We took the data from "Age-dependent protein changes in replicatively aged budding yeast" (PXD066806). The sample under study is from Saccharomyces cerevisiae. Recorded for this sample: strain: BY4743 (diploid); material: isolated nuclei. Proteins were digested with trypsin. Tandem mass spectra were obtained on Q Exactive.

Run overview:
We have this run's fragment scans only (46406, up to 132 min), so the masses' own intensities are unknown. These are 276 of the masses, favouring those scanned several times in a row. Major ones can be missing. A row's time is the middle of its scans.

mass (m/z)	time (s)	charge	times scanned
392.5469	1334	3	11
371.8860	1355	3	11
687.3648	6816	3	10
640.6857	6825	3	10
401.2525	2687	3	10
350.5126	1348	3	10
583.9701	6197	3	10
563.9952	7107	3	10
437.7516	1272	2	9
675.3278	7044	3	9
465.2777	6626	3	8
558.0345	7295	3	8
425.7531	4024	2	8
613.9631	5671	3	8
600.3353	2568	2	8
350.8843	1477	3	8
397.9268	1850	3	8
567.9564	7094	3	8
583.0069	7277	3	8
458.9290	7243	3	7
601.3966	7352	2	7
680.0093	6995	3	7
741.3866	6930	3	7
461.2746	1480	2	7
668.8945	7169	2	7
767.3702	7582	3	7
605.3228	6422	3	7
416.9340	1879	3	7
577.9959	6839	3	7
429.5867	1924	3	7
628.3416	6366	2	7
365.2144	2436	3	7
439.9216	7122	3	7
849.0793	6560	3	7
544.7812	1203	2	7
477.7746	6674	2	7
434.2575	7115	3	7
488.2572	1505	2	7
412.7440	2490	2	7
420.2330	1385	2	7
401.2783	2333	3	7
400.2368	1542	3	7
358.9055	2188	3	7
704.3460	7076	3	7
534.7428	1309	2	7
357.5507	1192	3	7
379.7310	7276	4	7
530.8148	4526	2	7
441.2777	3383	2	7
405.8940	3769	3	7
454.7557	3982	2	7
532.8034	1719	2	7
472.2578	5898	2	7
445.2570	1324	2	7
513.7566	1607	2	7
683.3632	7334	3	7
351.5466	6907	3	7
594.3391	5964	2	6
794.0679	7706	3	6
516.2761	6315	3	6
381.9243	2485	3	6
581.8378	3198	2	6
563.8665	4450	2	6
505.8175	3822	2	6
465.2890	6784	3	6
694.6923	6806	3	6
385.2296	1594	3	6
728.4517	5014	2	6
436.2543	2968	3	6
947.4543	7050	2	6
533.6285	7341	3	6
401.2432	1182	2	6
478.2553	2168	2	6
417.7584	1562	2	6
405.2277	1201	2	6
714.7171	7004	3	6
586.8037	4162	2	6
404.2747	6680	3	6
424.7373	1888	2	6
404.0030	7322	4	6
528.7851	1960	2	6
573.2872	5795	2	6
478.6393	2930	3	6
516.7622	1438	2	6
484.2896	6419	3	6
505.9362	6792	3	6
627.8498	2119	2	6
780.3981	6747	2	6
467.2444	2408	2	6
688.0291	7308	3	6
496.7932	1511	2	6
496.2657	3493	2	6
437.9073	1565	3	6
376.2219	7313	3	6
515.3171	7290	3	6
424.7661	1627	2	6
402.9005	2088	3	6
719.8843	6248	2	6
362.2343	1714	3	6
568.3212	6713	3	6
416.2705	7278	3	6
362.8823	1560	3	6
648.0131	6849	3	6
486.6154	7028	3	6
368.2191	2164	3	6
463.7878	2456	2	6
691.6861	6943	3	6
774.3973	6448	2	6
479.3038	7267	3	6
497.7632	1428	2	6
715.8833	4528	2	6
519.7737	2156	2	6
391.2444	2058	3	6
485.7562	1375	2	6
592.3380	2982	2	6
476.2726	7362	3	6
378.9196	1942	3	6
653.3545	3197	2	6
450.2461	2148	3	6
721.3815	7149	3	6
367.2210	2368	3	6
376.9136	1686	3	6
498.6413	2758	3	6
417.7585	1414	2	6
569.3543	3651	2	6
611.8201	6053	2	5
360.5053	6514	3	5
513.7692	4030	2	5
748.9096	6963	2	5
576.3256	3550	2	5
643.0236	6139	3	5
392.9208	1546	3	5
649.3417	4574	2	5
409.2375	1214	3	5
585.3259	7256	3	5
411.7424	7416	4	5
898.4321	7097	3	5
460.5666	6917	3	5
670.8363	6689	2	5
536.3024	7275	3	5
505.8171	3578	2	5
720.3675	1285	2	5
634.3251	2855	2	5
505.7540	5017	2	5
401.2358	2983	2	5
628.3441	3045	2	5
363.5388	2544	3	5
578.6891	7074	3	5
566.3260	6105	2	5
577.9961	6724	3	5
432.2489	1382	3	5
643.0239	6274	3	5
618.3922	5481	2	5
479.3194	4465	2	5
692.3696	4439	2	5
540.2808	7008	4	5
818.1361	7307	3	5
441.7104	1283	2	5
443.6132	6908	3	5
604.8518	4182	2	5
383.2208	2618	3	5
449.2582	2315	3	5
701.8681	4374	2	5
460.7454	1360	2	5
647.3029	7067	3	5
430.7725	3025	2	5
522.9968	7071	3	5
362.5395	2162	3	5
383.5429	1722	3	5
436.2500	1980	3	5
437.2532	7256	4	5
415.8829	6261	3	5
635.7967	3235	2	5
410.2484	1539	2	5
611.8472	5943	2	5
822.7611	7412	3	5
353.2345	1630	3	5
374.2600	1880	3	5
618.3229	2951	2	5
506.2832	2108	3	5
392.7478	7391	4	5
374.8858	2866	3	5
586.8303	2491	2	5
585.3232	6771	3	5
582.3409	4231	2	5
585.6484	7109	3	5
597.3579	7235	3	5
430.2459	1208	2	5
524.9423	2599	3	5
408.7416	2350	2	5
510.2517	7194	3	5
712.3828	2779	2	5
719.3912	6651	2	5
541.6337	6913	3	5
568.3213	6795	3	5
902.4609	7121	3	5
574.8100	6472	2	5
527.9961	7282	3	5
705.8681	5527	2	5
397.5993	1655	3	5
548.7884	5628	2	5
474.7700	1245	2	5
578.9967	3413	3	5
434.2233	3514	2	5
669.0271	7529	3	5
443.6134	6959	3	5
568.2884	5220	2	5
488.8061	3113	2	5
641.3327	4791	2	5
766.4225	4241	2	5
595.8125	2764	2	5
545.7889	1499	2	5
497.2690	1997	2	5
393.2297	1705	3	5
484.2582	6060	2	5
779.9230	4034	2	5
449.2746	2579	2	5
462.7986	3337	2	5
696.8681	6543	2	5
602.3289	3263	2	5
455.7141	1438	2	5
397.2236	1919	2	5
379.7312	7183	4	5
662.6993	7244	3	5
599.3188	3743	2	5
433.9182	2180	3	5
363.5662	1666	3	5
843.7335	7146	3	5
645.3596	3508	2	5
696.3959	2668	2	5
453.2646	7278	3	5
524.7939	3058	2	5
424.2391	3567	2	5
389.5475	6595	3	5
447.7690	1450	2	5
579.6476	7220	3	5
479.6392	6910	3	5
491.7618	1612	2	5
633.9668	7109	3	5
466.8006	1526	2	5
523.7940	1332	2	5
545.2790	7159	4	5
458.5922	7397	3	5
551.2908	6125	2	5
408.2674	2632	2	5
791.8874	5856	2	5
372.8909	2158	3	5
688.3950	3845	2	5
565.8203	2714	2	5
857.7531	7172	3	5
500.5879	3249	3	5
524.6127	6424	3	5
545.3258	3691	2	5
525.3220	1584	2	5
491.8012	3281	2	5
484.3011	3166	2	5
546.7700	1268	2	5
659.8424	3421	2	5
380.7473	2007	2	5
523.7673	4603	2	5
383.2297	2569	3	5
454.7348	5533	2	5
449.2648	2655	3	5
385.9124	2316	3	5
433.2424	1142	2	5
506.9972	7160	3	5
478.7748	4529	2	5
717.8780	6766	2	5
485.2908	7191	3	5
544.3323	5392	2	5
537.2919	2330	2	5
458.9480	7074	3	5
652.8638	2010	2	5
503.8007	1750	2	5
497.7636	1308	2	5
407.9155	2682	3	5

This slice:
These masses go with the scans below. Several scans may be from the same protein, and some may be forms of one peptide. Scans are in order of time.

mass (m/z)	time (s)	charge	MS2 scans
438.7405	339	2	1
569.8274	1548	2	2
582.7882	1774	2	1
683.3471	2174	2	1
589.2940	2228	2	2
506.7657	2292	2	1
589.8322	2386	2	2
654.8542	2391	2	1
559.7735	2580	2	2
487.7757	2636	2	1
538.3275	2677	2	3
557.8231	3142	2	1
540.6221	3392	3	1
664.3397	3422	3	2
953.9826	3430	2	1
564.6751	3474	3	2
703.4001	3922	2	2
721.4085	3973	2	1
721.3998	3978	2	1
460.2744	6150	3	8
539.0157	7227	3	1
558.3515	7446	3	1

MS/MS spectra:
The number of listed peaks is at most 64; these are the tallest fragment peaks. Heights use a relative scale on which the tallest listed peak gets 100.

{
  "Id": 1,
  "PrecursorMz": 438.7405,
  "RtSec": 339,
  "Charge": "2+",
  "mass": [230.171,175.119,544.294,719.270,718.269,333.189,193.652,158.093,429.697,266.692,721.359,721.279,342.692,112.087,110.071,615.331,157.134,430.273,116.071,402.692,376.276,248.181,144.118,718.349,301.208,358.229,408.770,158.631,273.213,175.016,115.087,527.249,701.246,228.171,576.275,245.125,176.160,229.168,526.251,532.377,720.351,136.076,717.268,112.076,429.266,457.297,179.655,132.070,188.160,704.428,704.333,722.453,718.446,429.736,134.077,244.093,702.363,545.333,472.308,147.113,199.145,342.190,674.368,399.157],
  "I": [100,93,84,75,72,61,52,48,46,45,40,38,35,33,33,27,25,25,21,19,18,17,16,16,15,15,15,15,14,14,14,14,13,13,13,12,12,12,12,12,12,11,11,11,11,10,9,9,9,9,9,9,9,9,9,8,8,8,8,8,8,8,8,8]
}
Marked peaks:
112.087 → Imm-R-NH3
158.093 → y1-NH3
175.119 → y1
230.171 → whole tag
244.093 → int(AGD)
245.125 → y2-NH3
273.213 → a1
301.208 → b1
333.189 → y3
429.266 → b3
429.736 → precursor-H2O 2+
544.294 → b4
576.275 → y6
615.331 → b5
674.368 → a6
702.363 → b6
Top candidate: [TMT6plex]-AAGDASR
Probability correct: 95%
Next best: none in contention
Source protein: 1,3-beta-glucan synthase component FKS1 (FKS1, P38631)

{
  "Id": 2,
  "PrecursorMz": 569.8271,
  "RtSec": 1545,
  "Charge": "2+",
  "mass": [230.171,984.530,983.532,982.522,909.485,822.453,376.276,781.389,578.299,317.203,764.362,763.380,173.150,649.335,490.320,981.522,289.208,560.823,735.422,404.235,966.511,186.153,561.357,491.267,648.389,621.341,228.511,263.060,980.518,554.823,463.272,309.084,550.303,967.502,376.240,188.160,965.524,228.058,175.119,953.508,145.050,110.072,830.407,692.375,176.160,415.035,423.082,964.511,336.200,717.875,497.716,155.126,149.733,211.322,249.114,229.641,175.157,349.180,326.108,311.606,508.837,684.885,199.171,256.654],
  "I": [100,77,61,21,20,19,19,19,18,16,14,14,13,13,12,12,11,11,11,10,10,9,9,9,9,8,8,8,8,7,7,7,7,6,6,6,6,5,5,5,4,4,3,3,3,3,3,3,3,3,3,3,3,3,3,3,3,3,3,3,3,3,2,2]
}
Marked peaks:
230.171 → whole tag
289.208 → a1
317.203 → b1
376.240 → a2
376.276 → y1
404.235 → b2
463.272 → a3
490.320 → y2
491.267 → b3
550.303 → a4
560.823 → precursor-H2O 2+
561.357 → y3
578.299 → b4
621.341 → a5
648.389 → y4
649.335 → b5
735.422 → y5
763.380 → b6
822.453 → y6
Top candidate: [TMT6plex]-SSSSANK[TMT6plex]
Probability correct: 99%
Next best: none in contention
Source protein: Suppressor protein SRP40 (SRP40, P32583) (or a close relative)

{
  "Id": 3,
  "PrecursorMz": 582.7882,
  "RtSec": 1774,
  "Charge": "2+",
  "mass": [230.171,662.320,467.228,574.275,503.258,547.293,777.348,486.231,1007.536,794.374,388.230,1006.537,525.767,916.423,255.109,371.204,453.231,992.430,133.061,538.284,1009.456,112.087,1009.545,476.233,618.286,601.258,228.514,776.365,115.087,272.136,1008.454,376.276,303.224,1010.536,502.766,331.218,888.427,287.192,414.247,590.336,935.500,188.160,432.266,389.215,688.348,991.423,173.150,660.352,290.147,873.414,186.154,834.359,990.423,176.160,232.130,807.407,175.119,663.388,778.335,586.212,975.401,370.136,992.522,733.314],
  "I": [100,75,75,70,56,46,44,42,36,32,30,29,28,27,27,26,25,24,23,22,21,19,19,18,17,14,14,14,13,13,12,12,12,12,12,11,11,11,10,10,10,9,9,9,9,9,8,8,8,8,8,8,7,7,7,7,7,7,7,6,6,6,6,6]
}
Marked peaks:
112.087 → Imm-R-NH3
133.061 → y1
230.171 → whole tag
232.130 → y2
272.136 → int(DR)
303.224 → a1
331.218 → b1
371.204 → y3-NH3
388.230 → y3
432.266 → b2
467.228 → b6 2+
486.231 → y4-NH3
503.258 → y4
547.293 → b3
574.275 → precursor-NH3 2+
601.258 → y5-NH3
618.286 → y5
662.320 → b4
733.314 → y6
777.348 → b5
834.359 → y7
916.423 → b6-NH3
Top candidate: [TMT6plex]-TTDDDRVN
Probability correct: 99%
Next best: none in contention
Source protein: 1,3-beta-glucan synthase component FKS1 (FKS1, P38631)

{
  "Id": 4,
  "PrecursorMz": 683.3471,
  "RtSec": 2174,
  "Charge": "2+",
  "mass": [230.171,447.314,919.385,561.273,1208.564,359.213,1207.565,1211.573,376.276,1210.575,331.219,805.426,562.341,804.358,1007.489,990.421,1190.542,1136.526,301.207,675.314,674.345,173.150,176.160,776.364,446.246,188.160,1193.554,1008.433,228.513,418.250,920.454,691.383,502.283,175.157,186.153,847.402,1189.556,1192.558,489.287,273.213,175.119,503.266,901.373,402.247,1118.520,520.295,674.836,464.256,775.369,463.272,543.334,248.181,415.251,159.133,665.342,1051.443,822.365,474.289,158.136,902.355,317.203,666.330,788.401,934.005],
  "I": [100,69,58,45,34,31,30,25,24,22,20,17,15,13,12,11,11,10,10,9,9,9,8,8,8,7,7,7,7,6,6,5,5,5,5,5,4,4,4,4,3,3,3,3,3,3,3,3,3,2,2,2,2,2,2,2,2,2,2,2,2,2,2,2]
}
Marked peaks:
230.171 → whole tag
331.219 → a1
359.213 → b1
376.276 → y1
418.250 → a2
446.246 → b2
447.314 → y2
561.273 → b3
562.341 → y3
674.345 → precursor-H2O 2+
674.836 → precursor-NH3 2+
675.314 → b4
691.383 → y4
776.364 → a5
788.401 → y5-NH3
804.358 → b5
805.426 → y5
901.373 → b6-H2O
902.355 → b6-NH3
919.385 → b6
920.454 → y6
990.421 → b7
1007.489 → y7
Top candidate: [TMT6plex]-ESDNEDAK[TMT6plex]
Probability correct: 99%
Next best: none in contention
Source protein: Suppressor protein SRP40 (SRP40, P32583)

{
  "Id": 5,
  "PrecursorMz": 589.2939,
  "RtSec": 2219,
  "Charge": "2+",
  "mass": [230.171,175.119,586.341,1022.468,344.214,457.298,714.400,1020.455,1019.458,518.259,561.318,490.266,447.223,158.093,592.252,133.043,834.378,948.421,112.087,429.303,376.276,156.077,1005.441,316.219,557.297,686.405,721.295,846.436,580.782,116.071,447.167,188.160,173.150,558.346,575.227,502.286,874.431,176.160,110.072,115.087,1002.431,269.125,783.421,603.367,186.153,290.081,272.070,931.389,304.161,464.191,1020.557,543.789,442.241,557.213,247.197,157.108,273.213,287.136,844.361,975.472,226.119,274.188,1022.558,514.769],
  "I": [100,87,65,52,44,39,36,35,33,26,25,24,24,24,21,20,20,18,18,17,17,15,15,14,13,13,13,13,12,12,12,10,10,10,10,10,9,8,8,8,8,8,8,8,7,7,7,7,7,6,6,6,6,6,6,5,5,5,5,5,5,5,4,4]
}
Marked peaks:
112.087 → Imm-R-NH3
133.043 → Imm-C(cam)
157.108 → y1-H2O
158.093 → y1-NH3
175.119 → y1
230.171 → whole tag
272.070 → int(C[Carbamidomethyl]E-H2O)
287.136 → y2-NH3
290.081 → int(C[Carbamidomethyl]E)
304.161 → y2
316.219 → a1
344.214 → b1
429.303 → a2
447.167 → y3-NH3
457.298 → b2
464.191 → y3
558.346 → a3
575.227 → y4-NH3
580.782 → precursor-NH3 2+
586.341 → b3
592.252 → y4
686.405 → a4
714.400 → b4
721.295 → y5
834.378 → y6
846.436 → a5
874.431 → b5
Top candidate: [TMT6plex]-NIEQC[Carbamidomethyl]ER
Probability correct: 99%
Next best: none in contention
Source protein: ER-derived vesicles protein ERV46 (ERV46, P39727)

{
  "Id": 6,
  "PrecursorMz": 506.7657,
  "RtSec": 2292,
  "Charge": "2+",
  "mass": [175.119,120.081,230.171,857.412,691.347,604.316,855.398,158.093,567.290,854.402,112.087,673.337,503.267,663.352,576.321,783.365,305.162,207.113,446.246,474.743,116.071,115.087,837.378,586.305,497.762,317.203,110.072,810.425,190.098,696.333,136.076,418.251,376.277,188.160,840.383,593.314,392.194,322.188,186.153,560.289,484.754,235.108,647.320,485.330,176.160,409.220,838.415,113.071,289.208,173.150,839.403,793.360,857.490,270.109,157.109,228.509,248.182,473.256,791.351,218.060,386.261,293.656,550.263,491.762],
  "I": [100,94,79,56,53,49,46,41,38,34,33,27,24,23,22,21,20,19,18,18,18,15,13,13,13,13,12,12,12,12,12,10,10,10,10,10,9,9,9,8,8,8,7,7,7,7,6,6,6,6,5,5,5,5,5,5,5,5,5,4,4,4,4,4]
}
Marked peaks:
112.087 → Imm-R-NH3
120.081 → Imm-F
157.109 → y1-H2O
158.093 → y1-NH3
175.119 → y1
207.113 → int(SF-CO)
230.171 → whole tag
235.108 → int(SF)
289.208 → a1
305.162 → y2-NH3
317.203 → b1
322.188 → y2
392.194 → y3-NH3
409.220 → y3
418.251 → a2
446.246 → b2
497.762 → precursor-H2O 2+
503.267 → b3
550.263 → y5-NH3
567.290 → y5
576.321 → a4
586.305 → b4-H2O
604.316 → b4
663.352 → a5
673.337 → b5-H2O
691.347 → b5
696.333 → y6
810.425 → a6
838.415 → b6
Top candidate: [TMT6plex]-SEGTSFR
Probability correct: 99%
Next best: none in contention
Source protein: Small ribosomal subunit protein eS27A (RPS27A, P35997) (or a close relative)

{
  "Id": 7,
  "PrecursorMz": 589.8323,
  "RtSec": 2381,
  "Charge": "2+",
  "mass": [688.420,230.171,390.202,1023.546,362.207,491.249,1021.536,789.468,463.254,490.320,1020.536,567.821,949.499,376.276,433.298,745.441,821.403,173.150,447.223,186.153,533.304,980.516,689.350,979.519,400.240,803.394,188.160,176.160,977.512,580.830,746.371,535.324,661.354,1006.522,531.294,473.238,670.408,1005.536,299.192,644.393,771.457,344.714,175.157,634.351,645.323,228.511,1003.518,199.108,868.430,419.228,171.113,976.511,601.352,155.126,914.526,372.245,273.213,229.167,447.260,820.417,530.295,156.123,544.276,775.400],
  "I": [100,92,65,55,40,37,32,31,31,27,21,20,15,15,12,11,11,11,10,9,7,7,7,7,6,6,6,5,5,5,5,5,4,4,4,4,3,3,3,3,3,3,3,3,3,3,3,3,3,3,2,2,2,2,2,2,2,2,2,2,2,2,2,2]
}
Marked peaks:
171.113 → int(TP-CO)
199.108 → int(TP)
230.171 → whole tag
344.714 → y5 2+
362.207 → a1
376.276 → y1
390.202 → b1
433.298 → y2
463.254 → a2
473.238 → b2-H2O
490.320 → y3
491.249 → b2
580.830 → precursor-H2O 2+
661.354 → a4
670.408 → y5-H2O
688.420 → y5
689.350 → b4
746.371 → b5
771.457 → y6-H2O
775.400 → a6
789.468 → y6
803.394 → b6
Top candidate: [TMT6plex]-C[Carbamidomethyl]TPTGGK[TMT6plex]
Probability correct: 95%
Next best: none in contention
Source protein: Small ribosomal subunit protein eS27A (RPS27A, P35997) (or a close relative)

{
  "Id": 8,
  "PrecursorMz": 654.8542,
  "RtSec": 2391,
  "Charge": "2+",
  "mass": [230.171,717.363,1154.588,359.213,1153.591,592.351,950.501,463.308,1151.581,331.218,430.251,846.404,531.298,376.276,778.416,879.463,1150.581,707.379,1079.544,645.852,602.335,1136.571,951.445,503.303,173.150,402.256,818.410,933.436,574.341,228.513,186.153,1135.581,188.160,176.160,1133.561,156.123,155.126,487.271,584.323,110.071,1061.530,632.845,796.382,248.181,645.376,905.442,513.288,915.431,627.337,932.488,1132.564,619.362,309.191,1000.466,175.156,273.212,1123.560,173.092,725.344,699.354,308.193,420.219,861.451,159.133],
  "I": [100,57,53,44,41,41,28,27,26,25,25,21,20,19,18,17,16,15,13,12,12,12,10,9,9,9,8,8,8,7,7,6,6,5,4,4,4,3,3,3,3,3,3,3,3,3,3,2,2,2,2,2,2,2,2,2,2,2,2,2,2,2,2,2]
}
Marked peaks:
173.092 → int(AT)
230.171 → whole tag
331.218 → a1
359.213 → b1
376.276 → y1
402.256 → a2
430.251 → b2
463.308 → y2
503.303 → a3
513.288 → b3-H2O
531.298 → b3
574.341 → y3-H2O
584.323 → b4-H2O
592.351 → y3
602.335 → b4
645.852 → precursor-H2O 2+
699.354 → b5-H2O
707.379 → y4
717.363 → b5
778.416 → y5
818.410 → a6
846.404 → b6
861.451 → y6-H2O
879.463 → y6
905.442 → a7
915.431 → b7-H2O
932.488 → y7-H2O
933.436 → b7
950.501 → y7
Top candidate: [TMT6plex]-EATADESK[TMT6plex]
Probability correct: 99%
Next best: none in contention
Source protein: Suppressor protein SRP40 (SRP40, P32583)

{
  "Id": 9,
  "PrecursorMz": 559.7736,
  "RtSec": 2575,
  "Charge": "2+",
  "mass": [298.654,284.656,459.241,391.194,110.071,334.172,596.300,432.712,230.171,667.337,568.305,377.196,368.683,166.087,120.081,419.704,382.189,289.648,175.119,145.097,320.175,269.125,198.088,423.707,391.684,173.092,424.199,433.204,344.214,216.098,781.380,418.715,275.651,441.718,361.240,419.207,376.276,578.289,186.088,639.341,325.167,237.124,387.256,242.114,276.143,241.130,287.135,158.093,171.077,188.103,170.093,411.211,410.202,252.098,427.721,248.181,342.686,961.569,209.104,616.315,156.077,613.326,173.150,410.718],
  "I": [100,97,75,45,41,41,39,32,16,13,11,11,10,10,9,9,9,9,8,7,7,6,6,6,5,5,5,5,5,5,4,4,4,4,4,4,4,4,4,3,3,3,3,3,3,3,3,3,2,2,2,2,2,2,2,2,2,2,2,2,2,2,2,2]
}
Marked peaks:
110.071 → Imm-H
120.081 → Imm-F
145.097 → int(TA-CO)
158.093 → int(AN-CO)
166.087 → y1
173.092 → int(TA)
186.088 → int(AN)
188.103 → int(NT-CO)
198.088 → int(NT-H2O)
209.104 → int(HA)
216.098 → int(NT)
230.171 → whole tag
237.124 → y2
269.125 → int(ANT-H2O)
287.135 → int(ANT)
325.167 → b4-H2O 2+
334.172 → b4 2+
344.214 → b1
382.189 → b5-H2O 2+
391.194 → b5 2+
432.712 → b6-H2O 2+
433.204 → b6-NH3 2+
441.718 → b6 2+
459.241 → b2
568.305 → a3
578.289 → b3-H2O
596.300 → b3
639.341 → a4
667.337 → b4
781.380 → b5
Top candidate: [TMT6plex]-NDHANTAF
Probability correct: 99%
Next best: none in contention
Source protein: 1,3-beta-glucan synthase component FKS1 (FKS1, P38631) (or a close relative)

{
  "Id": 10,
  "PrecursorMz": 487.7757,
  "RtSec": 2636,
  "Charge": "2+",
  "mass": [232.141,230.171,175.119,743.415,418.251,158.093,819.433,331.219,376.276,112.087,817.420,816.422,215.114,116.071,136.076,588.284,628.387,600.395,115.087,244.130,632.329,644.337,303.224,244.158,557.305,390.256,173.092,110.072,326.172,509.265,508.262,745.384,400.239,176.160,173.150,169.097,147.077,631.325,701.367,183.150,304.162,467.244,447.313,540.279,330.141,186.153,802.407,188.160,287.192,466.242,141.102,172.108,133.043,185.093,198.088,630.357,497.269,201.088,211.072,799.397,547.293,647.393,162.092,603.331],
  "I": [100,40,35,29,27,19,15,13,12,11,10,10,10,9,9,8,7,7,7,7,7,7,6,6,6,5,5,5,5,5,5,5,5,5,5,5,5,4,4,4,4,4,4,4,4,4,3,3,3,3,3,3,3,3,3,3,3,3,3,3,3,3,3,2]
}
Marked peaks:
112.087 → Imm-R-NH3
158.093 → y1-NH3
175.119 → y1
185.093 → int(SP)
215.114 → y2-NH3
230.171 → whole tag
232.141 → y2
303.224 → a1
326.172 → int(PLD)
330.141 → y3-NH3
331.219 → b1
390.256 → a2
400.239 → b2-H2O
418.251 → b2
540.279 → y5-NH3
557.305 → y5
600.395 → a4
628.387 → b4
644.337 → y6
743.415 → b5
Top candidate: [TMT6plex]-TSPLDGR
Probability correct: 95%
Next best: none in contention
Source protein: ER-derived vesicles protein ERV46 (ERV46, P39727)

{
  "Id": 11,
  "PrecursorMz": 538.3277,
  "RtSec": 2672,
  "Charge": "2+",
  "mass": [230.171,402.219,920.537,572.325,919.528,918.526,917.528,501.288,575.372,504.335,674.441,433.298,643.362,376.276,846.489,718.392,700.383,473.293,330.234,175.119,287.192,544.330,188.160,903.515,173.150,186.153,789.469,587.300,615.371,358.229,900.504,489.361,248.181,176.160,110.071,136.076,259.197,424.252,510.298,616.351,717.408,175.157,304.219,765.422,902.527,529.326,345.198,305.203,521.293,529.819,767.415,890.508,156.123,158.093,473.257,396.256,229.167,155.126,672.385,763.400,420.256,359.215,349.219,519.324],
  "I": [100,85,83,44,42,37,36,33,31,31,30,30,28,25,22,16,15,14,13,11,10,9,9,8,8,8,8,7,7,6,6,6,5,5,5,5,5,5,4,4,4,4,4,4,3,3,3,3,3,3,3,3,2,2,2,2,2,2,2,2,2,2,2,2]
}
Marked peaks:
230.171 → whole tag
259.197 → a1
287.192 → b1
376.276 → y1
402.219 → b2
433.298 → y2
473.293 → a3
501.288 → b3
504.335 → y3
529.326 → precursor-H2O 2+
529.819 → precursor-NH3 2+
544.330 → a4
572.325 → b4
575.372 → y4
615.371 → a5
643.362 → b5
672.385 → a6
674.441 → y5
700.383 → b6
789.469 → y6
Top candidate: [TMT6plex]-GDVAAGK[TMT6plex]
Probability correct: 99%
Next best: none in contention
Source protein: 1,3-beta-glucan synthase component FKS1 (FKS1, P38631) (or a close relative)

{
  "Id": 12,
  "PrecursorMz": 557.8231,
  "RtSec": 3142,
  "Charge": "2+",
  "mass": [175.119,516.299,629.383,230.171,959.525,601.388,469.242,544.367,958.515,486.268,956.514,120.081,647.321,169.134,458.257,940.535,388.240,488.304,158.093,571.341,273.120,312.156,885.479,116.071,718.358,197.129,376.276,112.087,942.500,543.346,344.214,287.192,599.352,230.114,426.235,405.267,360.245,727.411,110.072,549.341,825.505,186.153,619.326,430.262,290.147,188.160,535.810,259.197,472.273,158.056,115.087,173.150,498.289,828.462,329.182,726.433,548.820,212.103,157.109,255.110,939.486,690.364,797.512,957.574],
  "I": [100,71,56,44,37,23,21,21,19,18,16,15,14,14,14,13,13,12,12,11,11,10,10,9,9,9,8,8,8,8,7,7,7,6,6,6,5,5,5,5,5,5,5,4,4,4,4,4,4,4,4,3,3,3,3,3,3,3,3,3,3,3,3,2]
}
Marked peaks:
112.087 → Imm-R-NH3
157.109 → y1-H2O
158.093 → y1-NH3
169.134 → int(PV-CO)
175.119 → y1
197.129 → int(PV)
212.103 → int(TQ-H2O)
230.114 → int(TQ)
230.171 → whole tag
259.197 → a1
273.120 → y2-NH3
287.192 → b1
290.147 → y2
312.156 → int(PVD)
360.245 → a2
388.240 → b2
469.242 → y4-NH3
486.268 → y4
488.304 → a3
498.289 → b3-H2O
516.299 → b3
548.820 → precursor-H2O 2+
599.352 → y5
601.388 → a4
629.383 → b4
726.433 → b5
727.411 → y6
797.512 → a6
825.505 → b6
828.462 → y7
940.535 → b7
Top candidate: [TMT6plex]-GTQLPVDR
Probability correct: 99%
Next best: none in contention
Source protein: 1,3-beta-glucan synthase component FKS1 (FKS1, P38631)

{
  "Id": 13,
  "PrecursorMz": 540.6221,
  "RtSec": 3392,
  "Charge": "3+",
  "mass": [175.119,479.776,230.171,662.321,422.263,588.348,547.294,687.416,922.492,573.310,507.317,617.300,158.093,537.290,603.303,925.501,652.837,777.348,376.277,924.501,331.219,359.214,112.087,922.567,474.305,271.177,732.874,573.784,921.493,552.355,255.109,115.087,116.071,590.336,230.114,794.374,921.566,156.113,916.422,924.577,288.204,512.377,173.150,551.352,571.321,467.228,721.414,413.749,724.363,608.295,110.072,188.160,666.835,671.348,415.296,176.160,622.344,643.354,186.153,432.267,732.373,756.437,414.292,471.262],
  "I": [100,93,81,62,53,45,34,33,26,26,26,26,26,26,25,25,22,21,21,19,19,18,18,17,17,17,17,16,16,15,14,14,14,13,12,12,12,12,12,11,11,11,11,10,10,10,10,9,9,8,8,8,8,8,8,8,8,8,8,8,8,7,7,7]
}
Relative to scan 3, this peptide measures about 455.28 Da heavier. Recurring here: scan 3's b1, b2, b3, b4, b5 and b6 2+. Shifted by that mass: scan 3's y1 to 588.348 (y5 here), y2 to 687.416 (y6 here).
Marked peaks:
112.087 → Imm-R-NH3
158.093 → y1-NH3
175.119 → y1
230.171 → whole tag
271.177 → y2-NH3
288.204 → y2
331.219 → b1
413.749 → y7-NH3 2+
422.263 → y7 2+
432.267 → b2
467.228 → b6 2+
471.262 → y8-NH3 2+
474.305 → y4
479.776 → y8 2+
537.290 → y9 2+
547.294 → b3
571.321 → y5-NH3
573.784 → b8 2+
588.348 → y5
608.295 → b9-H2O 2+
617.300 → b9 2+
662.321 → b4
666.835 → b10 2+
687.416 → y6
777.348 → b5
916.422 → b6-NH3
Top candidate: [TMT6plex]-TTDDDRVNSVLR
Probability correct: 99%
Next best: none in contention
Source protein: 1,3-beta-glucan synthase component FKS1 (FKS1, P38631)

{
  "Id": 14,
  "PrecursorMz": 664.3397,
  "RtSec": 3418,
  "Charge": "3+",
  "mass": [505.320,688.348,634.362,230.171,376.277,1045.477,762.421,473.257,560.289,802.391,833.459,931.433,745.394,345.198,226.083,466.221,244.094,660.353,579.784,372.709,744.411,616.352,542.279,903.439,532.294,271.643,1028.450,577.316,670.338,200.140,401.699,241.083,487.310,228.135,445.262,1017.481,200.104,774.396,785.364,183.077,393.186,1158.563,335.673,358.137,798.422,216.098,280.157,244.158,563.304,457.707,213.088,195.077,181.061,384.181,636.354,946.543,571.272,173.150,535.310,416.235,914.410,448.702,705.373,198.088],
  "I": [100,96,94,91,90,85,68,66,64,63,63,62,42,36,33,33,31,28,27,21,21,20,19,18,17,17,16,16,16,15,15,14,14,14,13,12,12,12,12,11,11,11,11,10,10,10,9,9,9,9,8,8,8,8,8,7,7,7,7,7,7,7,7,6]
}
Marked peaks:
198.088 → int(QS-H2O)
200.104 → int(AQ)
200.140 → int(NL-CO)
216.098 → int(QS)
226.083 → int(NE-H2O)
228.135 → int(NL)
230.171 → whole tag
244.094 → int(NE)
244.158 → y2-H2O 2+
345.198 → b1
358.137 → int(NEN)
372.709 → y4-H2O 2+
376.277 → y1
445.262 → a2
473.257 → b2
487.310 → y2-H2O
505.320 → y2
532.294 → a3
542.279 → b3-H2O
560.289 → b3
616.352 → y3-H2O
634.362 → y3
660.353 → a4
670.338 → b4-H2O
688.348 → b4
744.411 → y4-H2O
745.394 → y4-NH3
762.421 → y4
774.396 → a5
785.364 → b5-NH3
802.391 → b5
833.459 → y5
903.439 → a6
914.410 → b6-NH3
931.433 → b6
946.543 → y6
1017.481 → a7
1028.450 → b7-NH3
1045.477 → b7
1158.563 → b8
Top candidate: [TMT6plex]-DQSQNENLAQEEK[TMT6plex]
Probability correct: 99%
Next best: none in contention
Source protein: ER-derived vesicles protein ERV46 (ERV46, P39727)

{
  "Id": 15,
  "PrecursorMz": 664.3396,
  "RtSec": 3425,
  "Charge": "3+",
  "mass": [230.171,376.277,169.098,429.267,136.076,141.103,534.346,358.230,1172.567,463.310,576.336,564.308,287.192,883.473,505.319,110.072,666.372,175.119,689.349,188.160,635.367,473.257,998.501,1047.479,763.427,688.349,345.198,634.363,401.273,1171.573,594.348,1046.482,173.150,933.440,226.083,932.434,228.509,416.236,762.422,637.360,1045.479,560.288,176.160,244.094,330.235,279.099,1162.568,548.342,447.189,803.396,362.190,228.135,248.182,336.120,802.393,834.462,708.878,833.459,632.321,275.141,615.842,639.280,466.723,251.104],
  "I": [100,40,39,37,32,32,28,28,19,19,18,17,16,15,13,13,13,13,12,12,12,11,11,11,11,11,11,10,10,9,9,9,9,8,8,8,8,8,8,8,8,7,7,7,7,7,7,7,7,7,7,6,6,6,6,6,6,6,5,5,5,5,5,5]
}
Same precursor as scan 14 and at about the same time. Shared peaks include scan 14's b4, b5, b7, y1, y2, y3, y4 and y5.
Marked peaks:
230.171 → whole tag
345.198 → b1
376.277 → y1
473.257 → b2
505.319 → y2
560.288 → b3
634.363 → y3
688.349 → b4
762.422 → y4
802.393 → b5
833.459 → y5
834.462 → y5 isotope
1045.479 → b7
1046.482 → b7 isotope
1047.479 → b7 2nd isotope
Top candidate: [TMT6plex]-DQSQNENLAQEEK[TMT6plex]
Probability correct: 99%
Next best: none in contention
Source protein: ER-derived vesicles protein ERV46 (ERV46, P39727)

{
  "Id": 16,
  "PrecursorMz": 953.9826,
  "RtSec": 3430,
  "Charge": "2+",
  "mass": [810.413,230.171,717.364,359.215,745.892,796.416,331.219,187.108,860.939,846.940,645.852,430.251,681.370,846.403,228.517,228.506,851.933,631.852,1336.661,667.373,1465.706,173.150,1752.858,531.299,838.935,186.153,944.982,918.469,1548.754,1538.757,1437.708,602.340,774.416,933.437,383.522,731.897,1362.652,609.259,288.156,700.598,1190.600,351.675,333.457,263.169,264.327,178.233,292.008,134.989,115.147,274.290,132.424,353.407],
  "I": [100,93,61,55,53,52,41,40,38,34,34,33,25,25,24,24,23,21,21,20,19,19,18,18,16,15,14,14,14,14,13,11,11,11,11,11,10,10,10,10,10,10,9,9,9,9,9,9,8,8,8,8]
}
Compared with scan 8, this peptide measures about 598.26 Da heavier. Recurring here: scan 8's b1, b2, b3, b4, b5, b6 and b7. Shifted by that mass: scan 8's y7 to 1548.754 (y13 here).
Marked peaks:
187.108 → y2
230.171 → whole tag
288.156 → y3
331.219 → a1
359.215 → b1
430.251 → b2
531.299 → b3
602.340 → b4
645.852 → b8 2+
681.370 → b9 2+
717.364 → b5
745.892 → b10 2+
810.413 → b11 2+
846.403 → b6
851.933 → b12-H2O 2+
860.939 → b12 2+
933.437 → b7
944.982 → precursor-H2O 2+
1548.754 → y13
Top candidate: [TMT6plex]-EATADESK[TMT6plex]AEETPA
Probability correct: 99%
Next best: none in contention
Source protein: Suppressor protein SRP40 (SRP40, P32583)

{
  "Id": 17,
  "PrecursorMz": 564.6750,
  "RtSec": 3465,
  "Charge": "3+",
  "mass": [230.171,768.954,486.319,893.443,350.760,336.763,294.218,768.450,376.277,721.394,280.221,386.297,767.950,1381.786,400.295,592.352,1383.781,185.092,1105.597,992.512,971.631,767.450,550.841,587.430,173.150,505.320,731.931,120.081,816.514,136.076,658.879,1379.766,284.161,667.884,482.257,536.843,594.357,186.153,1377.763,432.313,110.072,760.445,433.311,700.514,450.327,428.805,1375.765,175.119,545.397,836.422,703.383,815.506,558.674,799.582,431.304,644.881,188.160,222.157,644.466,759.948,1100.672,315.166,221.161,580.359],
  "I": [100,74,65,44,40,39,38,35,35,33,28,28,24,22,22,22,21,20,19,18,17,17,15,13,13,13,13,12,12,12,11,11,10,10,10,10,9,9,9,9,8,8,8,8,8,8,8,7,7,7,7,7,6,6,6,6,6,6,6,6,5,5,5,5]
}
Marked peaks:
230.171 → whole tag
294.218 → b1 2+
350.760 → b2 2+
376.277 → y1
400.295 → b3 2+
428.805 → b4 2+
486.319 → b5 2+
505.320 → y2
550.841 → b6 2+
558.674 → precursor-H2O 3+
587.430 → b1
592.352 → y3
594.357 → b7 2+
658.879 → b8 2+
700.514 → b2
703.383 → y4-H2O
721.394 → y4
799.582 → b3
836.422 → y5
893.443 → y6
971.631 → b5
992.512 → y7
1100.672 → b6
1105.597 → y8
Top candidate: [TMT6plex]-K[TMT6plex]LVGDESEK[TMT6plex]
Probability correct: 99%
Next best: none in contention
Source protein: 1,3-beta-glucan synthase component FKS1 (FKS1, P38631) (or a close relative)

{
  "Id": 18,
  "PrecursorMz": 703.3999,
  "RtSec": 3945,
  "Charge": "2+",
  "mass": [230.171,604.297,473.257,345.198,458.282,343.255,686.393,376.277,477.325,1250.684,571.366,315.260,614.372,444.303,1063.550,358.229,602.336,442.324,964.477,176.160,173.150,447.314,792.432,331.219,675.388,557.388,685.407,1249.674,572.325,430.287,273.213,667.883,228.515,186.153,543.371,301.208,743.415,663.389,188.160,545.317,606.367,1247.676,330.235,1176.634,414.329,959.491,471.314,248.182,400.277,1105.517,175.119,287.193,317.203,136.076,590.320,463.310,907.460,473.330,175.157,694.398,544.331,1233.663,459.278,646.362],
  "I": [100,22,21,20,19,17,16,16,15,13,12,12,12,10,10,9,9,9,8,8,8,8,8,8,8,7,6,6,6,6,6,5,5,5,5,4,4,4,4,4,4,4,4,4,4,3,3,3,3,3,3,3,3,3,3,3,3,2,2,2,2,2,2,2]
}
Marked peaks:
230.171 → whole tag
315.260 → a1
343.255 → b1
414.329 → a2
430.287 → y2-NH3
442.324 → b2
447.314 → y2
614.372 → b4
646.362 → y4-NH3
663.389 → y4
694.398 → precursor-H2O 2+
743.415 → b5
792.432 → y5
907.460 → y6
959.491 → b7
964.477 → y7
1063.550 → y8
Top candidate: [TMT6plex]-LVGDESEK[TMT6plex]A
Probability correct: 99%
Next best: none in contention
Source protein: 1,3-beta-glucan synthase component FKS1 (FKS1, P38631)

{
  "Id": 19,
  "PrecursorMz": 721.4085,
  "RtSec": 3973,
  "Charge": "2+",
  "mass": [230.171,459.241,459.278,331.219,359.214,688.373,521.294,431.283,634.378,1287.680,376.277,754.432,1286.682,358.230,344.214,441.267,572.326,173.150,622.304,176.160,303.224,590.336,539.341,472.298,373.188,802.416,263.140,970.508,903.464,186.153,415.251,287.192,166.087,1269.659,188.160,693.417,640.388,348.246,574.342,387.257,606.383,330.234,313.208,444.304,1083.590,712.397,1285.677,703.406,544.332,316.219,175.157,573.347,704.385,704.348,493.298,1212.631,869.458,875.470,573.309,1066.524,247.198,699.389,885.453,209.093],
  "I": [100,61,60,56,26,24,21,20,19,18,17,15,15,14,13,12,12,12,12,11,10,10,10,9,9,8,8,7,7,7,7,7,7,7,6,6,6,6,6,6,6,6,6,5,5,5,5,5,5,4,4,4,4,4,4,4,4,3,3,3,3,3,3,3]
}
Marked peaks:
230.171 → whole tag
331.219 → a1
359.214 → b1
376.277 → y1
444.304 → a2
472.298 → b2
539.341 → y2
573.347 → b3
640.388 → y3
688.373 → b4
712.397 → precursor-H2O 2+
754.432 → y4
802.416 → b5
869.458 → y5
875.470 → a6
885.453 → b6-H2O
903.464 → b6
970.508 → y6
1066.524 → b7
1083.590 → y7
Top candidate: [TMT6plex]-ELTDNTYK[TMT6plex]
Probability correct: 90%
Next best: none in contention
Source protein: Suppressor protein SRP40 (SRP40, P32583)

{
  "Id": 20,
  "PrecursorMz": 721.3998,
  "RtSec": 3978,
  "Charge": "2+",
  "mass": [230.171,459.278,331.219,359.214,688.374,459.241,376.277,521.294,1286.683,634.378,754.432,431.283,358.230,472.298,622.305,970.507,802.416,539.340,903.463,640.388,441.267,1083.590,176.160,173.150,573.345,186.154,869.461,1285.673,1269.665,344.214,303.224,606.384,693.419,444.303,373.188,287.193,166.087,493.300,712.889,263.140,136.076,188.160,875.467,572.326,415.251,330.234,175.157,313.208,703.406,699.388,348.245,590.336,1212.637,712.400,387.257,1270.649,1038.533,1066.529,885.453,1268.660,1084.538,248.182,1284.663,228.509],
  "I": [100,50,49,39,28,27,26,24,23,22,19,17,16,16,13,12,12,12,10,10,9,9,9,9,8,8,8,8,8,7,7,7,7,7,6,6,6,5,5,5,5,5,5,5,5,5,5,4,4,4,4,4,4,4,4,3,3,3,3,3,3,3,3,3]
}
The same precursor as scan 19 and at about the same time. The peaks in common include that scan's b7, y1, y2, y3, y4, y5, y6 and y7.
Marked peaks:
136.076 → Imm-Y
230.171 → whole tag
331.219 → a1
359.214 → b1
376.277 → y1
444.303 → a2
472.298 → b2
539.340 → y2
573.345 → b3
640.388 → y3
688.374 → b4
712.400 → precursor-H2O 2+
712.889 → precursor-NH3 2+
754.432 → y4
802.416 → b5
869.461 → y5
875.467 → a6
885.453 → b6-H2O
903.463 → b6
970.507 → y6
1038.533 → a7
1066.529 → b7
1083.590 → y7
Top candidate: [TMT6plex]-ELTDNTYK[TMT6plex]
Probability correct: 99%
Next best: none in contention
Source protein: Suppressor protein SRP40 (SRP40, P32583)

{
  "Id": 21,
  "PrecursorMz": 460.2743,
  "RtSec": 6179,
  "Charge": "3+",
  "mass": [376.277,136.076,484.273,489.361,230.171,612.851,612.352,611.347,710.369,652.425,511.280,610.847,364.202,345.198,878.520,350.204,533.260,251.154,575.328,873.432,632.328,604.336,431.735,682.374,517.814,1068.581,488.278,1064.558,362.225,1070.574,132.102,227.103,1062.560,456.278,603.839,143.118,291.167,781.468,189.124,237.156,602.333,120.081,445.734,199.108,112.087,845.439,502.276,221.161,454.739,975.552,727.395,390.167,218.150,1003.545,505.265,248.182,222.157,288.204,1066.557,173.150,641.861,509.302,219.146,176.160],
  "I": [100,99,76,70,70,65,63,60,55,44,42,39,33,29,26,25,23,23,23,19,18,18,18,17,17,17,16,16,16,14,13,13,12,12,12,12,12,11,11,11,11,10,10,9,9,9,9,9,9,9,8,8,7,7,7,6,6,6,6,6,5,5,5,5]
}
Marked peaks: no assignments
Top candidate: unknown

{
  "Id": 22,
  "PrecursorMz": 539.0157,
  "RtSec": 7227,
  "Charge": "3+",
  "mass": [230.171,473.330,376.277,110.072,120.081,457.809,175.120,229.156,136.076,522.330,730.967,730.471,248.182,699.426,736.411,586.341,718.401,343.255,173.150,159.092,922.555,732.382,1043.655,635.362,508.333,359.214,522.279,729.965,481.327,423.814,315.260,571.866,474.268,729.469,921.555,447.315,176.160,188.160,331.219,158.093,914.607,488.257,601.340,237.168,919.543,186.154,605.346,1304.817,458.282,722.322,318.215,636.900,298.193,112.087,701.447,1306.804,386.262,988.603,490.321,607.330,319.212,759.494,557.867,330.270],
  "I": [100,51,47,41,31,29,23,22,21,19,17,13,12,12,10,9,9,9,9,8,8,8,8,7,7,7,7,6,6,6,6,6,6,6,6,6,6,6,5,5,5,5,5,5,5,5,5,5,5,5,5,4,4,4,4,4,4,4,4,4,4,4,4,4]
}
Marked peaks:
230.171 → whole tag
237.168 → y2 2+
315.260 → a1
343.255 → b1
376.277 → y1
457.809 → b4 2+
473.330 → y2
522.330 → b5 2+
571.866 → b6 2+
636.900 → y7 2+
701.447 → y4
914.607 → b4
1043.655 → b5
Top candidate: [TMT6plex]-IK[TMT6plex]VDEVPK[TMT6plex]
Probability correct: 98%
Next best: none in contention
Source protein: Suppressor protein SRP40 (SRP40, P32583)

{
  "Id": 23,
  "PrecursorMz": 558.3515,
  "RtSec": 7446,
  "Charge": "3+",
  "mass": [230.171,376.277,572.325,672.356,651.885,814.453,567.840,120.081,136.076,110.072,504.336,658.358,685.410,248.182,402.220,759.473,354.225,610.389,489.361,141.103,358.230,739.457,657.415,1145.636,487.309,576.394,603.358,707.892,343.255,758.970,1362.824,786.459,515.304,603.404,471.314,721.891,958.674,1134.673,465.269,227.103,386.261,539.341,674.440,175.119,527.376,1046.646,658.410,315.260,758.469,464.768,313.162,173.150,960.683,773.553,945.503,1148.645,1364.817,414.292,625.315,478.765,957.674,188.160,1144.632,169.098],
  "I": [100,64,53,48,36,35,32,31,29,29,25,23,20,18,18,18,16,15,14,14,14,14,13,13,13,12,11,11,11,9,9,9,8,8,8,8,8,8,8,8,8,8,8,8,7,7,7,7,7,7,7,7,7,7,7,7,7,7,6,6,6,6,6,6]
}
Marked peaks:
136.076 → Imm-Y
230.171 → whole tag
354.225 → b4-NH3 2+
358.230 → b1
376.277 → y1
471.314 → b2
489.361 → y2
576.394 → y3
610.389 → b3-NH3
739.457 → y4
1046.646 → y7
Top candidate: [TMT6plex]-QIRPPIYSLK[TMT6plex]
Probability correct: 99%
Next best: none in contention
Source protein: 1,3-beta-glucan synthase component FKS1 (FKS1, P38631) (or a close relative)

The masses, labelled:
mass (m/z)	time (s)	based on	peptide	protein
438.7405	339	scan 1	[TMT6plex]-AAGDASR	FKS1
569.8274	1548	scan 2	[TMT6plex]-SSSSANK[TMT6plex]	SRP40 (or a close relative)
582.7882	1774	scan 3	[TMT6plex]-TTDDDRVN	FKS1
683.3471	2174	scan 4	[TMT6plex]-ESDNEDAK[TMT6plex]	SRP40
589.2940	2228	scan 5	[TMT6plex]-NIEQC[Carbamidomethyl]ER	ERV46
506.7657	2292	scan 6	[TMT6plex]-SEGTSFR	RPS27A (or a close relative)
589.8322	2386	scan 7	[TMT6plex]-C[Carbamidomethyl]TPTGGK[TMT6plex]	RPS27A (or a close relative)
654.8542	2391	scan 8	[TMT6plex]-EATADESK[TMT6plex]	SRP40
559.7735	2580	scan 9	[TMT6plex]-NDHANTAF	FKS1 (or a close relative)
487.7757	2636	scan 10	[TMT6plex]-TSPLDGR	ERV46
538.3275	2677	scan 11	[TMT6plex]-GDVAAGK[TMT6plex]	FKS1 (or a close relative)
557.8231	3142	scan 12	[TMT6plex]-GTQLPVDR	FKS1
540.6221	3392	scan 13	[TMT6plex]-TTDDDRVNSVLR	FKS1
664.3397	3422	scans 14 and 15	[TMT6plex]-DQSQNENLAQEEK[TMT6plex]	ERV46
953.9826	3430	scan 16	[TMT6plex]-EATADESK[TMT6plex]AEETPA	SRP40
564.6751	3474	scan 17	[TMT6plex]-K[TMT6plex]LVGDESEK[TMT6plex]	FKS1 (or a close relative)
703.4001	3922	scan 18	[TMT6plex]-LVGDESEK[TMT6plex]A	FKS1
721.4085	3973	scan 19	[TMT6plex]-ELTDNTYK[TMT6plex]	SRP40
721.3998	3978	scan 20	[TMT6plex]-ELTDNTYK[TMT6plex]	SRP40
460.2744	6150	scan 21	unlabelled	-
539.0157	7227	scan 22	[TMT6plex]-IK[TMT6plex]VDEVPK[TMT6plex]	SRP40
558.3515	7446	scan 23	[TMT6plex]-QIRPPIYSLK[TMT6plex]	FKS1 (or a close relative)

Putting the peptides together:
- Scans 1, 3, 9, 11, 12, 13, 17, 18 and 23: 9 peptides of 1,3-beta-glucan synthase component FKS1 (FKS1, P38631). These scans cover residues 1166-1172, 1279-1286, 1539-1554, 1590-1601, 1701-1708 and 1779-1788 of its 1876 residues. 4 of the peptides could also come from a close relative.
- Scans 2, 4, 8, 16, 19, 20 and 22: 6 peptides of Suppressor protein SRP40 (SRP40, P32583). These scans cover residues 6-13, 132-139, 287-300, 311-317 and 349-356 of its 406 residues. 1 of the peptides could also come from a close relative.
- Scans 5, 10, 14 and 15: 3 peptides of ER-derived vesicles protein ERV46 (ERV46, P39727). These scans cover residues 148-160, 185-191 and 283-289 of its 415 residues.
- Scans 6 and 7: 2 peptides of Small ribosomal subunit protein eS27A (RPS27A, P35997). These scans cover residues 64-70 and 74-80 of its 82 residues. Each could also come from a close relative.